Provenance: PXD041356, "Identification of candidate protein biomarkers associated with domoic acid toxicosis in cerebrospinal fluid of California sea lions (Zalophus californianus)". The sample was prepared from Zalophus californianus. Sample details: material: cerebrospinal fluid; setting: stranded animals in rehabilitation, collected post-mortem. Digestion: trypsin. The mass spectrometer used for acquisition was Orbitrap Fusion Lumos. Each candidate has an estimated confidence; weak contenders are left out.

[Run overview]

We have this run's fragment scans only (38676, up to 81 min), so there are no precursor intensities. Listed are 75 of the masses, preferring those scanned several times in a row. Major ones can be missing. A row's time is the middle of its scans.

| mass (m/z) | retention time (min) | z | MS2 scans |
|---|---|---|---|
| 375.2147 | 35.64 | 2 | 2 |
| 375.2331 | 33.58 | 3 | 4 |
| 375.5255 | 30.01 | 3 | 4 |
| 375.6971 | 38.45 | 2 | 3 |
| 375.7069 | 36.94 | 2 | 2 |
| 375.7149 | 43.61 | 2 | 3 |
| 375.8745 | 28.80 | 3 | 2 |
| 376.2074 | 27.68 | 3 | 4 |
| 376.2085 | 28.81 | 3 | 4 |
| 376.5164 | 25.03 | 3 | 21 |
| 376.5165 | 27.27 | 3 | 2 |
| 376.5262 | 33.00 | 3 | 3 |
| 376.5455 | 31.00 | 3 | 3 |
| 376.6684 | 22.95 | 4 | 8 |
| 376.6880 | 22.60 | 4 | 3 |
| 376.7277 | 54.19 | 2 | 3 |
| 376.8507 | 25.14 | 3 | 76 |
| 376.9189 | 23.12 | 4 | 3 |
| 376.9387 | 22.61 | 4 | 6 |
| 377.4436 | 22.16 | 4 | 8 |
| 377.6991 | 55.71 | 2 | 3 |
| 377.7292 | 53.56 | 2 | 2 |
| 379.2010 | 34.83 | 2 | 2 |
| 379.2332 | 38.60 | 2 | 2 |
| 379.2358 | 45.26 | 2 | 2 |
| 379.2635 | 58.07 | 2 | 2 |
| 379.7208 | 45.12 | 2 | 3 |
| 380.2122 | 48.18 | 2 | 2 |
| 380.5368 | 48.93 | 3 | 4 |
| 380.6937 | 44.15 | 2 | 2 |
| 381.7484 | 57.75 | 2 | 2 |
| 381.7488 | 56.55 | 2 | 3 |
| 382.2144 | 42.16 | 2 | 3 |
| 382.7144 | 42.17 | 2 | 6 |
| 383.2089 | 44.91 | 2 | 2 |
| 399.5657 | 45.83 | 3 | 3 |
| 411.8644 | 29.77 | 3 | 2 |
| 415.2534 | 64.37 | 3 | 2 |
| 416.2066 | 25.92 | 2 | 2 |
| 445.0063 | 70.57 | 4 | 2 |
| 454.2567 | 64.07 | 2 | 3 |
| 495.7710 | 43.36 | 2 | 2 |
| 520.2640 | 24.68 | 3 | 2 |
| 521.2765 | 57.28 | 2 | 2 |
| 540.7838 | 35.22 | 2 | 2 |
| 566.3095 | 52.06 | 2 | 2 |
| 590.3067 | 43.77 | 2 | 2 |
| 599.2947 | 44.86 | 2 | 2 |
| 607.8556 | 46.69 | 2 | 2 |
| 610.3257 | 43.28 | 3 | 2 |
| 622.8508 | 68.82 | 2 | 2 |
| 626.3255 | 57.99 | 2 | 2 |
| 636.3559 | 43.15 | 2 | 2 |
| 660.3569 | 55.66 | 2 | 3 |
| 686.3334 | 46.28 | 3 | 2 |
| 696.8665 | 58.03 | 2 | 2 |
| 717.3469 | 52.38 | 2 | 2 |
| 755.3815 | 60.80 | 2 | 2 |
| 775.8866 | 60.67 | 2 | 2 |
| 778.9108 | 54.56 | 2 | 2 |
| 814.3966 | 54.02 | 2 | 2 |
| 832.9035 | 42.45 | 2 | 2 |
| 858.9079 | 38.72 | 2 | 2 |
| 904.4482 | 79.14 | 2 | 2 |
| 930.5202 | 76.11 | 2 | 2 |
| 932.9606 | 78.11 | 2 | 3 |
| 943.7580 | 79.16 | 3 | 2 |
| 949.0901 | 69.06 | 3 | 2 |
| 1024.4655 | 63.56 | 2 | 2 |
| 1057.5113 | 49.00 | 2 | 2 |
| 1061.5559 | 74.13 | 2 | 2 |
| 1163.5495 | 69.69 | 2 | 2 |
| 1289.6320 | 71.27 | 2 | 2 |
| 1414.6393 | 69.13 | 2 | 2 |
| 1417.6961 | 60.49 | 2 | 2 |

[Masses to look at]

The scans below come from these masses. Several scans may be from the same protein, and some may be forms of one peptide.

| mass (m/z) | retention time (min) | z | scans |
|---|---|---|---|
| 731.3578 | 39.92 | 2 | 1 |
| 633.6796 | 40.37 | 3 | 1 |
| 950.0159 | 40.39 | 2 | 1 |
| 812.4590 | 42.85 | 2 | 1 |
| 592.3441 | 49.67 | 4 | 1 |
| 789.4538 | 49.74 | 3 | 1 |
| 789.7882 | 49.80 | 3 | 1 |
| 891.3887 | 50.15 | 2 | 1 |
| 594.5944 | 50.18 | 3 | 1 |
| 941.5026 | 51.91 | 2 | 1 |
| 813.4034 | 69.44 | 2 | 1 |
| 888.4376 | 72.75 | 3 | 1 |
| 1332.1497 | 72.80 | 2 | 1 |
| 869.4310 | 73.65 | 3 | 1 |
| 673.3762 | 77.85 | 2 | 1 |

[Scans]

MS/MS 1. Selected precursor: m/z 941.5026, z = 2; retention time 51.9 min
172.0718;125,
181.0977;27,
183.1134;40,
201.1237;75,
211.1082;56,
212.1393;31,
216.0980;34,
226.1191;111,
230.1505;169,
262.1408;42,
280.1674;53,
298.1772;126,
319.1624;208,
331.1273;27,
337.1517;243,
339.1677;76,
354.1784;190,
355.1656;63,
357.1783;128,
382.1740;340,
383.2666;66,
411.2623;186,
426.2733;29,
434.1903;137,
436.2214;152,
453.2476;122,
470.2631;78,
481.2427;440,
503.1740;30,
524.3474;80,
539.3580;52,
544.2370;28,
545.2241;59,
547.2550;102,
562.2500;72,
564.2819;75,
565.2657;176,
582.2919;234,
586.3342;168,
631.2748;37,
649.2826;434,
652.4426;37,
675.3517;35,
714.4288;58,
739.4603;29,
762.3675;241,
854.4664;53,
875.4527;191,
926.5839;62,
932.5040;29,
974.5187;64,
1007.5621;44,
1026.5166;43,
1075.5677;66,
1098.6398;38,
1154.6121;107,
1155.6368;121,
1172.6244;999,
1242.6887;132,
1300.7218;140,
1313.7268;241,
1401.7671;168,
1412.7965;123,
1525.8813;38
Peaks accounted for:
y2	262.14
y3	319.16
y4	434.19
y5	562.25
y6	649.28
y7	762.37
y8	875.45
y9	974.52
y10	1075.57
y11	1172.62
y12	1300.72
y13	1401.77
b2	211.11
b4	382.17
b5	481.24
b6	582.29
b10	1007.56
y5-18	544.24
y5-17	545.22
y6-18	631.27
y11-18	1154.61
b6-18	564.28
b6-17	565.27
a2	183.11
a4	354.18
a5	453.25
p-18(2+)	932.50
internal-GN	172.07
internal-VT	201.12
internal-TK-18	212.14
internal-SQ	216.10
internal-TK	230.15
internal-PTV-18	280.17
internal-PTV	298.18
internal-SQD	331.13
internal-PTVI	411.26
internal-VTKP	426.27
internal-PTVII	524.35
Suggested sequence: (pyro)-QVGNVTKPTVIISQDGDK
Estimated confidence: firm

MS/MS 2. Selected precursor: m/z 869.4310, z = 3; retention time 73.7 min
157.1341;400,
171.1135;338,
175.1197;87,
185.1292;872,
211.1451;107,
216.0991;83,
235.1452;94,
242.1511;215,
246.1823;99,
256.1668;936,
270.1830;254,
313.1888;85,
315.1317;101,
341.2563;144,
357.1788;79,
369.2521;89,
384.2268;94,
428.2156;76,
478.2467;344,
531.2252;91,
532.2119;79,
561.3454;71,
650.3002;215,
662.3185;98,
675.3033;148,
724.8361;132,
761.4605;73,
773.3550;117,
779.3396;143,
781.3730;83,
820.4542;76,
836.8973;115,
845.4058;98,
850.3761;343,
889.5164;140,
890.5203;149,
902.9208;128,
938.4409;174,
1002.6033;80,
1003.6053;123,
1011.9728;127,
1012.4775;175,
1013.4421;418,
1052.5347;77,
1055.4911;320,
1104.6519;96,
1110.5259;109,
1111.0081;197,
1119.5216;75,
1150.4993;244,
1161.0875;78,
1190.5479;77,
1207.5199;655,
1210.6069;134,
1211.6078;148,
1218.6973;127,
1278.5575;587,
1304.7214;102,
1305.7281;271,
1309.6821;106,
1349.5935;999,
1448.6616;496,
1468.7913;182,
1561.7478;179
Peaks accounted for:
y1	175.12
y4	478.25
y6	650.30
y7	779.34
y8	850.38
y9	1013.44
y10	1150.50
y11	1207.52
y12	1278.56
y13	1349.59
y13(2+)	675.30
y14	1448.66
y14(2+)	724.84
y15	1561.75
y15(2+)	781.37
y16(2+)	845.41
y17(2+)	902.92
y18(2+)	938.44
y19(2+)	1011.97
y20(2+)	1055.49
y21(2+)	1119.52
b2	185.13
b3	256.17
b4	369.25
y16-17(2+)	836.90
y21-17(2+)	1111.01
a2	157.13
a4	341.26
internal-VA	171.11
internal-QS	216.10
internal-LQ	242.15
internal-ALQ	313.19
internal-ADQ	315.13
internal-DQL	357.18
internal-AALQ	384.23
internal-ADQL	428.22
y19(2+) 13C	1012.48
Suggested sequence: IAALQSFADQLVAAGHYAEGDICSR
Estimated confidence: firm

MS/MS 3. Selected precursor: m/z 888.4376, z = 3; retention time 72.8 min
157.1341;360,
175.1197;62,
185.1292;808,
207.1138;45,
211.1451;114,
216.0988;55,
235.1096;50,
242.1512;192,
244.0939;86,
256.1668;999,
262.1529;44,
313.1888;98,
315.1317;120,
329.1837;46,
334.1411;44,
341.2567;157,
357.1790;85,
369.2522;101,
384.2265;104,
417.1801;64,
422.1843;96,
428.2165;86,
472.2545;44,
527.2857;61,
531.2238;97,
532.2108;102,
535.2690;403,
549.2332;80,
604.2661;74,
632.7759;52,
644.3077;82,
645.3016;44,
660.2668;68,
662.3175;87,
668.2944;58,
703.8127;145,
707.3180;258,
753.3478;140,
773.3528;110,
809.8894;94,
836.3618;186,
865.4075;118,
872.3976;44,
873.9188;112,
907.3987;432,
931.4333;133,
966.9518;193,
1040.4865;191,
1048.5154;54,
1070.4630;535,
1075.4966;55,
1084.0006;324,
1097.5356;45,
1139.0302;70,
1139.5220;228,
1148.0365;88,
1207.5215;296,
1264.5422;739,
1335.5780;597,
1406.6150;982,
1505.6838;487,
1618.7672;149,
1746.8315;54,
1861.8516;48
Relative to scan 2, this peptide measures about 57.02 Da heavier. Recurring here: scan 2's b2, b3, b4 and y1. Shifted by that mass: scan 2's y4 to 535.27, y6 to 707.32, y7 to 836.36, y8 to 907.40, y9 to 1070.46.
Peaks accounted for:
y1	175.12
y2	262.15
y3	422.18
y4	535.27
y6	707.32
y7	836.36
y8	907.40
y9	1070.46
y10	1207.52
y10(2+)	604.27
y11	1264.54
y11(2+)	632.78
y12	1335.58
y12(2+)	668.29
y13	1406.62
y13(2+)	703.81
y14	1505.68
y14(2+)	753.35
y15	1618.77
y15(2+)	809.89
y16	1746.83
y16(2+)	873.92
y17	1861.85
y17(2+)	931.43
y18(2+)	966.95
y19(2+)	1040.49
y20(2+)	1084.00
y21(2+)	1148.04
b2	185.13
b3	256.17
b4	369.25
y16-17(2+)	865.41
y20-17(2+)	1075.50
y21-18(2+)	1139.03
y21-17(2+)	1139.52
a2	157.13
a4	341.26
internal-SF-28	207.11
internal-QS	216.10
internal-SF	235.11
internal-LQ	242.15
internal-DQ	244.09
internal-ALQ	313.19
internal-ADQ	315.13
internal-LQS	329.18
internal-FAD	334.14
internal-DQL	357.18
internal-AALQ	384.23
internal-ADQL	428.22
Suggested sequence: IAALQSFADQLVAAGHYAEGDIC(cam)SR
Estimated confidence: firm

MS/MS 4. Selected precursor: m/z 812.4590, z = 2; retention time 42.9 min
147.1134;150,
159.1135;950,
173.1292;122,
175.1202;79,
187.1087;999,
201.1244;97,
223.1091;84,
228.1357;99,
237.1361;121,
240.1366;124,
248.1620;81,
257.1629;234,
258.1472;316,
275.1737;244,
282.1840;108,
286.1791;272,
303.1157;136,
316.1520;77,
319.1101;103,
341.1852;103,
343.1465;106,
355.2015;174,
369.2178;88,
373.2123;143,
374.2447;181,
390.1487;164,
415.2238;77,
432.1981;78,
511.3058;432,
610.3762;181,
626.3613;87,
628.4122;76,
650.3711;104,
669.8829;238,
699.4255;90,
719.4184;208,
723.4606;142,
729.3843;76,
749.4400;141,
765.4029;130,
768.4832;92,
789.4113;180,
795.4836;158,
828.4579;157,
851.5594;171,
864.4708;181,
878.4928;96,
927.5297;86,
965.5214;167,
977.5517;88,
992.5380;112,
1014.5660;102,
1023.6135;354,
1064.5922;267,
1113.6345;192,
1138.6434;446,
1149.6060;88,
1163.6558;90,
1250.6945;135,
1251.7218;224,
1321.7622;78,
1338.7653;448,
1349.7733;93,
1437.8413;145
Peaks accounted for:
y1	147.11
y2	275.17
y3	374.24
y4	511.31
y5	610.38
y6	723.46
y7	851.56
y9	1023.61
y10	1138.64
y11	1251.72
y11(2+)	626.36
y12	1338.77
y12(2+)	669.88
y13	1437.84
y13(2+)	719.42
b2	187.11
b3	286.18
b4	373.21
b10	1014.57
b11	1113.63
b12	1250.69
b13	1349.77
y2-18	257.16
y2-17	258.15
b4-18	355.20
a2	159.11
a13	1321.76
internal-SL-28	173.13
internal-SL	201.12
internal-VQ	228.14
internal-VH	237.14
internal-SLD	316.15
internal-VSLD	415.22
Suggested sequence: SVVSLDGDKLVHVQK
Estimated confidence: firm

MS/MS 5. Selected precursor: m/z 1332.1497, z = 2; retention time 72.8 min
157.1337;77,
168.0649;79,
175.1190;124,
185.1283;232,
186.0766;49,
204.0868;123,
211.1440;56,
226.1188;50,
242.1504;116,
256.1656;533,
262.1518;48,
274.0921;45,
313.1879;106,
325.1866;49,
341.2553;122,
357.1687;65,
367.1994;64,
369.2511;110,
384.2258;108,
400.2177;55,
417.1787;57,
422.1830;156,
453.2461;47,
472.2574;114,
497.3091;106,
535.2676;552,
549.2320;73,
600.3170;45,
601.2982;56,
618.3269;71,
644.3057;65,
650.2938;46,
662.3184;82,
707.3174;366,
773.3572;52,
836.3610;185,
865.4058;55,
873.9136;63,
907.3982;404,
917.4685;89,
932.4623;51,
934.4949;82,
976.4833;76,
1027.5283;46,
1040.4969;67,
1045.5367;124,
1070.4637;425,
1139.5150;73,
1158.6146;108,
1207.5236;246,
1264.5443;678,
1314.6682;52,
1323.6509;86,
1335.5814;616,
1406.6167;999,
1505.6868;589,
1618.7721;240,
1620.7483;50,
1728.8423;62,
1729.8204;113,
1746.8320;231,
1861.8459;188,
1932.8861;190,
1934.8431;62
The same neutral mass as scan 3, in a different charge state and at about the same time. Shared peaks include that scan's y12, y13, y14, y15, y16, y16(2+), y17 and y19(2+).
Peaks accounted for:
y1	175.12
y2	262.15
y3	422.18
y4	535.27
y5	650.29
y6	707.32
y7	836.36
y8	907.40
y9	1070.46
y10	1207.52
y11	1264.54
y12	1335.58
y13	1406.62
y14	1505.69
y15	1618.77
y16	1746.83
y16(2+)	873.91
y17	1861.85
y18	1932.89
y19(2+)	1040.50
b2	185.13
b3	256.17
b4	369.25
b5	497.31
b9	917.47
b10	1045.54
b11	1158.61
y16-17	1729.82
y16-17(2+)	865.41
y21-17(2+)	1139.52
b10-18	1027.53
a2	157.13
a4	341.26
p-17(2+)	1323.65
internal-LQ	242.15
internal-ALQ	313.19
internal-AALQ	384.23
internal-ALQS	400.22
Suggested sequence: IAALQSFADQLVAAGHYAEGDIC(cam)SR
Estimated confidence: firm

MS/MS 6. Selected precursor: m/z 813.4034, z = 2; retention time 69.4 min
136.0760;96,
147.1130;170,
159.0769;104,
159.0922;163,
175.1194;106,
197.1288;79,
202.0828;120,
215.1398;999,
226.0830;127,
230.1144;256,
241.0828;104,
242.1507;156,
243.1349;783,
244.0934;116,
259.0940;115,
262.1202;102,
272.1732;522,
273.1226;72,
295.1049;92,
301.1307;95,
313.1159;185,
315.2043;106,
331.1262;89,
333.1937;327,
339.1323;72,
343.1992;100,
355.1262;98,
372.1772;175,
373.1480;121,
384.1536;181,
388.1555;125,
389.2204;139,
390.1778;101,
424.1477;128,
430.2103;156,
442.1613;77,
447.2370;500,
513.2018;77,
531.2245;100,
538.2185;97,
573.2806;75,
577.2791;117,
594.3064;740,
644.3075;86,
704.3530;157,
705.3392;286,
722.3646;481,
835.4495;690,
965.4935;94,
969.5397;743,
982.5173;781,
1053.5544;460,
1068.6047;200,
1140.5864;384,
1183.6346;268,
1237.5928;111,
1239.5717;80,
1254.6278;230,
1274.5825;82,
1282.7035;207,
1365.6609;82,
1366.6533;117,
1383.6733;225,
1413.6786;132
Peaks accounted for:
y1	147.11
y2	333.19
y3	447.24
y4	594.31
y5	722.36
y6	835.45
y7	982.52
y8	1053.55
y9	1140.59
y10	1254.63
y11	1383.67
b2	243.13
b3	372.18
y3-17	430.21
y4-17	577.28
y5-17	705.34
y7-17	965.49
y10-17	1237.59
y11-18	1365.66
y11-17	1366.65
a2	215.14
internal-SA	159.08
internal-NS	202.08
internal-EN-18	226.08
internal-EE-18	241.08
internal-LQ	242.15
internal-EN	244.09
internal-EE	259.09
internal-FN	262.12
internal-NSA	273.12
internal-NW	301.13
internal-ENS-18	313.12
internal-ENS	331.13
internal-FLQ	389.22
internal-QFN	390.18
immonium W	159.09
Suggested sequence: LEENSAFLQFNWK
Estimated confidence: firm

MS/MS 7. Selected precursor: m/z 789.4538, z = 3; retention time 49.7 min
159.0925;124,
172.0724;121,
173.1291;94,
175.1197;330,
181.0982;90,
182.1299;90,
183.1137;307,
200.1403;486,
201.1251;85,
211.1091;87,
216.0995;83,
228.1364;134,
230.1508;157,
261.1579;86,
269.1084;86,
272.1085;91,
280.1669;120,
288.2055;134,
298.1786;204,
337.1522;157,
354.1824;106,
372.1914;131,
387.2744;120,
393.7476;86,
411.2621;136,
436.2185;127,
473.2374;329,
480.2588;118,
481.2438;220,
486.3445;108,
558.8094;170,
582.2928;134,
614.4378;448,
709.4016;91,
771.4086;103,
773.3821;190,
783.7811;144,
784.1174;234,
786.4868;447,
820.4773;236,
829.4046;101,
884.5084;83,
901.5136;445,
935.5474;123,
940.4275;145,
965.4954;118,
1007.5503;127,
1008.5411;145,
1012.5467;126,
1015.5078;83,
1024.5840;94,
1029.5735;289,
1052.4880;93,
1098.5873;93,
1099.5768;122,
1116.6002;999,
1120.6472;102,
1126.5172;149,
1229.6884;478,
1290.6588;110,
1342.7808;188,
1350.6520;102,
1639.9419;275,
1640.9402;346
Peaks accounted for:
y1	175.12
y2	288.21
y3	387.27
y4	486.34
y5	614.44
y7	786.49
y7(2+)	393.75
y8	901.51
y9	1029.57
y10	1116.60
y10(2+)	558.81
y11	1229.69
y12	1342.78
y15	1639.94
y15(2+)	820.48
b2	228.14
b10	1024.58
y9-17	1012.55
y10-18	1098.59
y10-17	1099.58
b2-17	211.11
b5-18	480.26
b5-17	481.24
b6-17	582.29
b7-18	709.40
b10-17	1007.55
b11-17	1120.65
a2	200.14
p-17(3+)	783.78
internal-GN	172.07
internal-VT-28	173.13
internal-VT-18	183.11
internal-VT	201.13
internal-SQ	216.10
internal-TK	230.15
internal-PTV-18	280.17
internal-PTV	298.18
internal-GNVT	372.19
internal-PTVI	411.26
p-17(3+) 13C	784.12
y15 13C	1640.94
Suggested sequence: QVGNVTKPTVIISQDGDKVVIR
Estimated confidence: firm

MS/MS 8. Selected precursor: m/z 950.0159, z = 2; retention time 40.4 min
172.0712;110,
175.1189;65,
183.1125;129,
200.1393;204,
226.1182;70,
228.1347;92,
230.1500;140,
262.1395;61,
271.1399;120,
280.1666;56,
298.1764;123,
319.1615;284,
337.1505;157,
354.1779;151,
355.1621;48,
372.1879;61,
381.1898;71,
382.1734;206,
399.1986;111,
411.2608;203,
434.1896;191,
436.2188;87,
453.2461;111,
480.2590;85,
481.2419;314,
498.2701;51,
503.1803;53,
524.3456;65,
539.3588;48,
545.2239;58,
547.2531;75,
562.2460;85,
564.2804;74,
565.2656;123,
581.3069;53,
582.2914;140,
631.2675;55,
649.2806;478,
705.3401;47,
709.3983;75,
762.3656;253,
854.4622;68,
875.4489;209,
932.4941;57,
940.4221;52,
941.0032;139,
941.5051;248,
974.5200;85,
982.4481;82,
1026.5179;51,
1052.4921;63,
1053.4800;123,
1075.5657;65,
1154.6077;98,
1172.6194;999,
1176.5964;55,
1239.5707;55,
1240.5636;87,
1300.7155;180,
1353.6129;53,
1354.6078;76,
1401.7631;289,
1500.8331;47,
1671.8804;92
Against scan 1, this peptide measures about 17.03 Da heavier. Recurring here: that scan's y6, y7, y8, y9, y10, y11, y12 and y13. Shifted by that mass: scan 1's b2 to 228.13, b4 to 399.20, b5 to 498.27.
Peaks accounted for:
y2	262.14
y3	319.16
y4	434.19
y5	562.25
y6	649.28
y7	762.37
y8	875.45
y9	974.52
y10	1075.57
y11	1172.62
y12	1300.72
y13	1401.76
y14	1500.83
b2	228.13
b4	399.20
b5	498.27
y5-17	545.22
y6-18	631.27
y11-18	1154.61
b4-18	381.19
b4-17	382.17
b5-18	480.26
b5-17	481.24
b6-18	581.31
b6-17	582.29
b7-18	709.40
a2	200.14
p-18(2+)	941.00
p-17(2+)	941.51
internal-GN	172.07
internal-TK	230.15
internal-VGN	271.14
internal-PTV-18	280.17
internal-PTV	298.18
internal-GNVT	372.19
internal-PTVI	411.26
internal-PTVII	524.35
Suggested sequence: QVGNVTKPTVIISQDGDK
Estimated confidence: firm

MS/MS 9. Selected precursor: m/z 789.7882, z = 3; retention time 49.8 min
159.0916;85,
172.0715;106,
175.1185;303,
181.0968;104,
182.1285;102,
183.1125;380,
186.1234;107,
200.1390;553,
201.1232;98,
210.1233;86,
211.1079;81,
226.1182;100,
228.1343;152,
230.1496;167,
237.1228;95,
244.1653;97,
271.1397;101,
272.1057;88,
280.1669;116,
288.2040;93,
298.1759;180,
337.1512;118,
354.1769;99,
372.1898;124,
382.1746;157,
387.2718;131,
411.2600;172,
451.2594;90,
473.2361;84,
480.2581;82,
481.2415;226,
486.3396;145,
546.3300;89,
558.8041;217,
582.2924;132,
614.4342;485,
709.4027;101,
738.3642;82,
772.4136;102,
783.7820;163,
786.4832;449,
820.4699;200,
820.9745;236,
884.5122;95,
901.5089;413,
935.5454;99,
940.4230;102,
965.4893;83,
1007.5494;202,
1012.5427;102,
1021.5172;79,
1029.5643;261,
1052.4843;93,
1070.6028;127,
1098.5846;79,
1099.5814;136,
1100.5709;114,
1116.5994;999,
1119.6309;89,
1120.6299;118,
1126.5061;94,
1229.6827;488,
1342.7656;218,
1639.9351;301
Peaks accounted for:
y1	175.12
y2	288.20
y3	387.27
y4	486.34
y5	614.43
y7	786.48
y8	901.51
y8(2+)	451.26
y9	1029.56
y10	1116.60
y10(2+)	558.80
y11	1229.68
y12	1342.77
y15	1639.94
y15(2+)	820.47
y16(2+)	884.51
b2	228.13
y9-17	1012.54
y10-18	1098.58
y10-17	1099.58
b2-18	210.12
b2-17	211.11
b4-17	382.17
b5-18	480.26
b5-17	481.24
b6-17	582.29
b7-18	709.40
b10-17	1007.55
b11-17	1120.63
a2	200.14
p-17(3+)	783.78
internal-GN	172.07
internal-VT-18	183.11
internal-VT	201.12
internal-TK	230.15
internal-VGN	271.14
internal-PTV-18	280.17
internal-PTV	298.18
internal-GNVT	372.19
internal-PTVI	411.26
y15(2+) 13C	820.97
Suggested sequence: QVGNVTKPTVIISQDGDKVVIR picked at isotope +1
Estimated confidence: firm

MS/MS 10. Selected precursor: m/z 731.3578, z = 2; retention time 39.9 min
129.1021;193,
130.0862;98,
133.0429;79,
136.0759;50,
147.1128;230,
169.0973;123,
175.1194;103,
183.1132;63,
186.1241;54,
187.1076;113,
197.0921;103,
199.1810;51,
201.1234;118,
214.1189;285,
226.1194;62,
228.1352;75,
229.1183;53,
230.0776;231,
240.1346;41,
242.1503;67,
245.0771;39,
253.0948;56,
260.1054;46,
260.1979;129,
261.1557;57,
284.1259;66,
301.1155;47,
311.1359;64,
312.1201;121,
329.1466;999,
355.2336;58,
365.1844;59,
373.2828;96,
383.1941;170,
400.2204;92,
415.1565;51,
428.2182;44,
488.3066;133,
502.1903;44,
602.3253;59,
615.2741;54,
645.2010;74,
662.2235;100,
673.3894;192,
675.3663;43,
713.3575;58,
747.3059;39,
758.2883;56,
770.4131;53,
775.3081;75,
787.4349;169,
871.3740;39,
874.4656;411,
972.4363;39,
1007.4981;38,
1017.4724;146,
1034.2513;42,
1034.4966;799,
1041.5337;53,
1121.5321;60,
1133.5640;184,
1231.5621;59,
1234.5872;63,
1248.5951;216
Peaks accounted for:
y1	147.11
y2	260.20
y3	373.28
y4	488.31
y6	673.39
y7	787.43
y8	874.47
y9	1034.50
y10	1133.56
y11	1248.60
b2	214.12
b3	329.15
b4	428.22
y1-18	129.10
y1-17	130.09
y7-17	770.41
y9-17	1017.47
y11-17	1231.56
b2-17	197.09
b3-18	311.14
b3-17	312.12
a2	186.12
a4	400.22
internal-DL-28	201.12
internal-DL	229.12
internal-ND	230.08
internal-VC(cam)	260.11
internal-GQD	301.12
internal-NGQD	415.16
immonium C(cam)	133.04
Suggested sequence: VNDVC(cam)SNGQDLIK
Estimated confidence: firm

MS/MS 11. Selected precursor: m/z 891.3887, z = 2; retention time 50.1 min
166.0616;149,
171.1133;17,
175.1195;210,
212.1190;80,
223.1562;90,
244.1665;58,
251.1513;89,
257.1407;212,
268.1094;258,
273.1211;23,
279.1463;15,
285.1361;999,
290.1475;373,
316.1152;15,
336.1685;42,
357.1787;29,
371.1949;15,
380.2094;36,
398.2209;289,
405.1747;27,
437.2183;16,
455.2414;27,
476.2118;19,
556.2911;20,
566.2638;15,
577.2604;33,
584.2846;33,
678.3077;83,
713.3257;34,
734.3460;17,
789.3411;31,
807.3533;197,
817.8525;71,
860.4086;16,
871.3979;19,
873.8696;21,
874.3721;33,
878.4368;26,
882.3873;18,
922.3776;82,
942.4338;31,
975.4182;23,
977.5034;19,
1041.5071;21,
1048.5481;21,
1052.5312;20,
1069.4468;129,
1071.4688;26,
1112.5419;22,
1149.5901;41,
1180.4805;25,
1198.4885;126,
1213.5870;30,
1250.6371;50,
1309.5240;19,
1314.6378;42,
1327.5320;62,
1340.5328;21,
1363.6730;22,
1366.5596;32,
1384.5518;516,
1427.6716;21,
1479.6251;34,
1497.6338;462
Peaks accounted for:
y1	175.12
y2	290.15
y3	405.17
y4	476.21
y5	577.26
y6	678.31
y7	807.35
y8	922.38
y9	1069.45
y10	1198.49
y11	1327.53
y12	1384.55
y13	1497.63
y14(2+)	817.85
b2	285.14
b3	398.22
b4	455.24
b5	584.28
b6	713.33
b8	975.42
y2-17	273.12
y7-18	789.34
y10-18	1180.48
y11-18	1309.52
y13-18	1479.63
b3-18	380.21
a2	257.14
a5	556.29
p-18(2+)	882.39
internal-LG	171.11
internal-HL-28	223.16
internal-HL	251.15
internal-GEE	316.12
internal-HLGE	437.22
Suggested sequence: FHLGEEFDETTADDR
Estimated confidence: firm

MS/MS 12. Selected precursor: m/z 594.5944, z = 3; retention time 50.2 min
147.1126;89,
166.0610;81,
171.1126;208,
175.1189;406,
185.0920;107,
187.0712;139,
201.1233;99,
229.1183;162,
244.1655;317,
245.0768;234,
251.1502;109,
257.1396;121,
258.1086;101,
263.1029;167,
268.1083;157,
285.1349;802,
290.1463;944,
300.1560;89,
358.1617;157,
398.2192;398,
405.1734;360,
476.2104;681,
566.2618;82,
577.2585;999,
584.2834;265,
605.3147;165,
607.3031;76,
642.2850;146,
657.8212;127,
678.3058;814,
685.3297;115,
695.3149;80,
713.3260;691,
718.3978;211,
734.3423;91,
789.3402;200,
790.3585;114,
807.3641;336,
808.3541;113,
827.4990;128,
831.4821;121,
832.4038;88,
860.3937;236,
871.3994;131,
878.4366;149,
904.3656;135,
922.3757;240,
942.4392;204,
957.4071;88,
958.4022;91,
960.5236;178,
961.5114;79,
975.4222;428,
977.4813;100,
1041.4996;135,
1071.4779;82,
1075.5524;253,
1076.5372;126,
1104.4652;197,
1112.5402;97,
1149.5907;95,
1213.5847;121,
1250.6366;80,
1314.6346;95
The same neutral mass as scan 11, in a different charge state and at about the same time. Recurring here: that scan's b8, y1, y2, y3, y4, y5, y6 and y8.
Peaks accounted for:
y1	175.12
y2	290.15
y3	405.17
y4	476.21
y5	577.26
y6	678.31
y8	922.38
b2	285.13
b3	398.22
b5	584.28
b6	713.33
b7	860.39
b8	975.42
b9	1104.47
y7-18	789.34
y8-18	904.37
b6-18	695.31
b8-18	957.41
a2	257.14
a6	685.33
a7	832.40
internal-GE	187.07
internal-DE	245.08
internal-HL	251.15
internal-FD	263.10
internal-LGE	300.16
b8-18 13C	958.40
Suggested sequence: FHLGEEFDETTADDR
Estimated confidence: firm
Looks chimeric with: VADALTTAVAHM(ox)DDLPK (3+, m/z 595.30): y1 147.11, b2 171.11, y2 244.17, y6 734.34, y7 871.40, y8 942.44, y9 1041.50, y10 1112.54, y11 1213.58, y12 1314.63

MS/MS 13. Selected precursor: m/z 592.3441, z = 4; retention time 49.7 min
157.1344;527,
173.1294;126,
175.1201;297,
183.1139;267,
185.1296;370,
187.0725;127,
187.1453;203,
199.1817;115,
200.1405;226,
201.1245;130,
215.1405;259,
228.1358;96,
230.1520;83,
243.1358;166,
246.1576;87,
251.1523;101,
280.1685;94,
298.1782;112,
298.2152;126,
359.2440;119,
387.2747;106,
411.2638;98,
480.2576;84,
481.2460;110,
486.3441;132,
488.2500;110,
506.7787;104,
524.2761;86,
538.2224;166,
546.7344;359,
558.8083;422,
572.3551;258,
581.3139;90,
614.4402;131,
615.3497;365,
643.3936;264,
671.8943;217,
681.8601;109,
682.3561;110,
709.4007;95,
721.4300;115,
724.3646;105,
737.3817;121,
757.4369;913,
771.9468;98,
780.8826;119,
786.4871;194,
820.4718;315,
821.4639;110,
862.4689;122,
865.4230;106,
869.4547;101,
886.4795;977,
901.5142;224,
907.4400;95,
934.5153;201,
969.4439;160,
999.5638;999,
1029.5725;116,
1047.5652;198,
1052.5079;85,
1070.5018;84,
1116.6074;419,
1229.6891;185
The same neutral mass as scan 7, at another charge and at about the same time. Shared peaks include scan 7's y5, y7, y8, y9, y10, y10(2+), y11 and y15(2+).
Peaks accounted for:
y1	175.12
y3	387.27
y4	486.34
y5	614.44
y7	786.49
y8	901.51
y9	1029.57
y10	1116.61
y10(2+)	558.81
y11	1229.69
y11(2+)	615.35
y12(2+)	671.89
y13(2+)	721.43
y14(2+)	771.95
y15(2+)	820.47
b2	228.14
y9-17(2+)	506.78
b5-18	480.26
b5-17	481.25
b6-18	581.31
b7-18	709.40
a2	200.14
internal-PTV-18	280.17
internal-PTV	298.18
internal-PTVI	411.26
Suggested sequence: QVGNVTKPTVIISQDGDKVVIR
Estimated confidence: firm

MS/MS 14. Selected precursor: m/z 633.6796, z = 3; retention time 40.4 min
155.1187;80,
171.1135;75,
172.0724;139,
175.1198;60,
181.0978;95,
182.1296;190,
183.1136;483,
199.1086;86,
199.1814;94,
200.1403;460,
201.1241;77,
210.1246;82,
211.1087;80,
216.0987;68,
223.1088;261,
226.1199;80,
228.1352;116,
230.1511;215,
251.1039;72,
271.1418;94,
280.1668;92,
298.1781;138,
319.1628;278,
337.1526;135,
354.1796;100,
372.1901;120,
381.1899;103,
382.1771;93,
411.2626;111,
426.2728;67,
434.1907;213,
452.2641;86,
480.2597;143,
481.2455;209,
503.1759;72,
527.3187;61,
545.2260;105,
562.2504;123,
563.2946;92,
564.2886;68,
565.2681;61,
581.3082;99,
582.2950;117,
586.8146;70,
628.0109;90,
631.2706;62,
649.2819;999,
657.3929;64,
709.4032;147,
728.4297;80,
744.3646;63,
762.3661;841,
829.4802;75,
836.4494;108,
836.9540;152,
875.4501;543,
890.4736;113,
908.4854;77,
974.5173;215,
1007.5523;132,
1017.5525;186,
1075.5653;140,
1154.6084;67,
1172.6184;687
Same neutral mass as scan 8, in a different charge state and at about the same time. The peaks in common include that scan's y4, y5, y6, y7, y8, y9, y10 and y11.
Peaks accounted for:
y3	319.16
y4	434.19
y5	562.25
y6	649.28
y7	762.37
y8	875.45
y9	974.52
y10	1075.57
y11	1172.62
y11(2+)	586.81
y16(2+)	836.45
b2	228.14
y5-17	545.23
y6-18	631.27
y11-18	1154.61
b2-18	210.12
b2-17	211.11
b4-18	381.19
b4-17	382.18
b5-18	480.26
b5-17	481.25
b6-18	581.31
b6-17	582.30
b7-18	709.40
b9-17	908.49
b10-17	1007.55
a2	200.14
p-17(3+)	628.01
internal-PT-28	171.11
internal-GN	172.07
internal-PT-18	181.10
internal-VT-18	183.11
internal-PT	199.11
internal-VT	201.12
internal-SQ	216.10
internal-TK	230.15
internal-VGN	271.14
internal-PTV-18	280.17
internal-PTV	298.18
internal-GNVT	372.19
internal-PTVI	411.26
internal-VTKP	426.27
y16(2+) 13C	836.95
Suggested sequence: QVGNVTKPTVIISQDGDK
Estimated confidence: firm

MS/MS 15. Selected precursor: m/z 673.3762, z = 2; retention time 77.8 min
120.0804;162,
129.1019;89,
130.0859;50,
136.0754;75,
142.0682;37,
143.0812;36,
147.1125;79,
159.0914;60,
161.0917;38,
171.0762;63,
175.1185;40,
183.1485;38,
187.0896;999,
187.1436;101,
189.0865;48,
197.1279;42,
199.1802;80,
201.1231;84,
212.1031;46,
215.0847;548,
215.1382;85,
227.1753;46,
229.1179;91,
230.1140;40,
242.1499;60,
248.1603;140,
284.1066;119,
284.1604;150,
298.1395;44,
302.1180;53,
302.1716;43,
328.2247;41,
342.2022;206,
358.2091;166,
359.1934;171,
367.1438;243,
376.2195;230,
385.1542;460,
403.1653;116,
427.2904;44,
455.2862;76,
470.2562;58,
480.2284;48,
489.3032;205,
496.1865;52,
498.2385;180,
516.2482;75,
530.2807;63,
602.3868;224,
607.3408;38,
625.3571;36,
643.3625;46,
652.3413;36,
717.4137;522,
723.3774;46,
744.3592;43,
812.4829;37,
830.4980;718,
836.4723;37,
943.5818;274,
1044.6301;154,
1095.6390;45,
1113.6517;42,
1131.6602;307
Peaks accounted for:
y1	147.11
y7	717.41
y8	830.50
y9	943.58
y1-18	129.10
y1-17	130.09
y8-18	812.48
b3-17	385.15
b4-17	498.24
internal-SAA-18	212.10
internal-SAA	230.11
immonium W	159.09
Suggested sequence: WSQLLANSAARK picked at isotope +1
Estimated confidence: speculative

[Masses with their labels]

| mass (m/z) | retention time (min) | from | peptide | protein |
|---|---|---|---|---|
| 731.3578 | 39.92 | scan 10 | VNDVC(cam)SNGQDLIK | SPTAN1 |
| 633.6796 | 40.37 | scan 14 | QVGNVTKPTVIISQDGDK | FABP7 |
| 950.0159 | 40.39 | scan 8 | QVGNVTKPTVIISQDGDK | FABP7 |
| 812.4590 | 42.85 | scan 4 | SVVSLDGDKLVHVQK | FABP7 |
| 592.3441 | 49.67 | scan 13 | QVGNVTKPTVIISQDGDKVVIR | FABP7 |
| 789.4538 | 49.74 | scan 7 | QVGNVTKPTVIISQDGDKVVIR | FABP7 |
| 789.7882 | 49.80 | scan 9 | QVGNVTKPTVIISQDGDKVVIR picked at isotope +1 | FABP7 |
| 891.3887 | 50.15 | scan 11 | FHLGEEFDETTADDR | FABP7 |
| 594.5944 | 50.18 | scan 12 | FHLGEEFDETTADDR | FABP7 |
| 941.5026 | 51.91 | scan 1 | (pyro)-QVGNVTKPTVIISQDGDK | FABP7 |
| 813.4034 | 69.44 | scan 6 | LEENSAFLQFNWK | SPTAN1 |
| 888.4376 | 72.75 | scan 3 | IAALQSFADQLVAAGHYAEGDIC(cam)SR | SPTAN1 |
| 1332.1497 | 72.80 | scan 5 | IAALQSFADQLVAAGHYAEGDIC(cam)SR | SPTAN1 |
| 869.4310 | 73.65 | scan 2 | IAALQSFADQLVAAGHYAEGDICSR | SPTAN1 |
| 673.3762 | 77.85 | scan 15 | WSQLLANSAARK picked at isotope +1 (only a guess) | SPTAN1, if the peptide is right |

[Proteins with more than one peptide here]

- Scans 1, 4, 7, 8, 9, 11, 12, 13 and 14: 4 peptides of Fatty acid-binding protein, brain (FABP7, A0A6J2DU24). These scans cover residues 32-53, 65-79 and 83-97 of its 132 residues.
- Scans 2, 3, 5, 6 and 10: 3 peptides of Spectrin alpha chain, non-erythrocytic 1 (SPTAN1, A0A6J2F0Q8). These scans cover residues 1501-1525, 1931-1943 and 1977-1989 of its 2498 residues. Scan 15 may belong here too.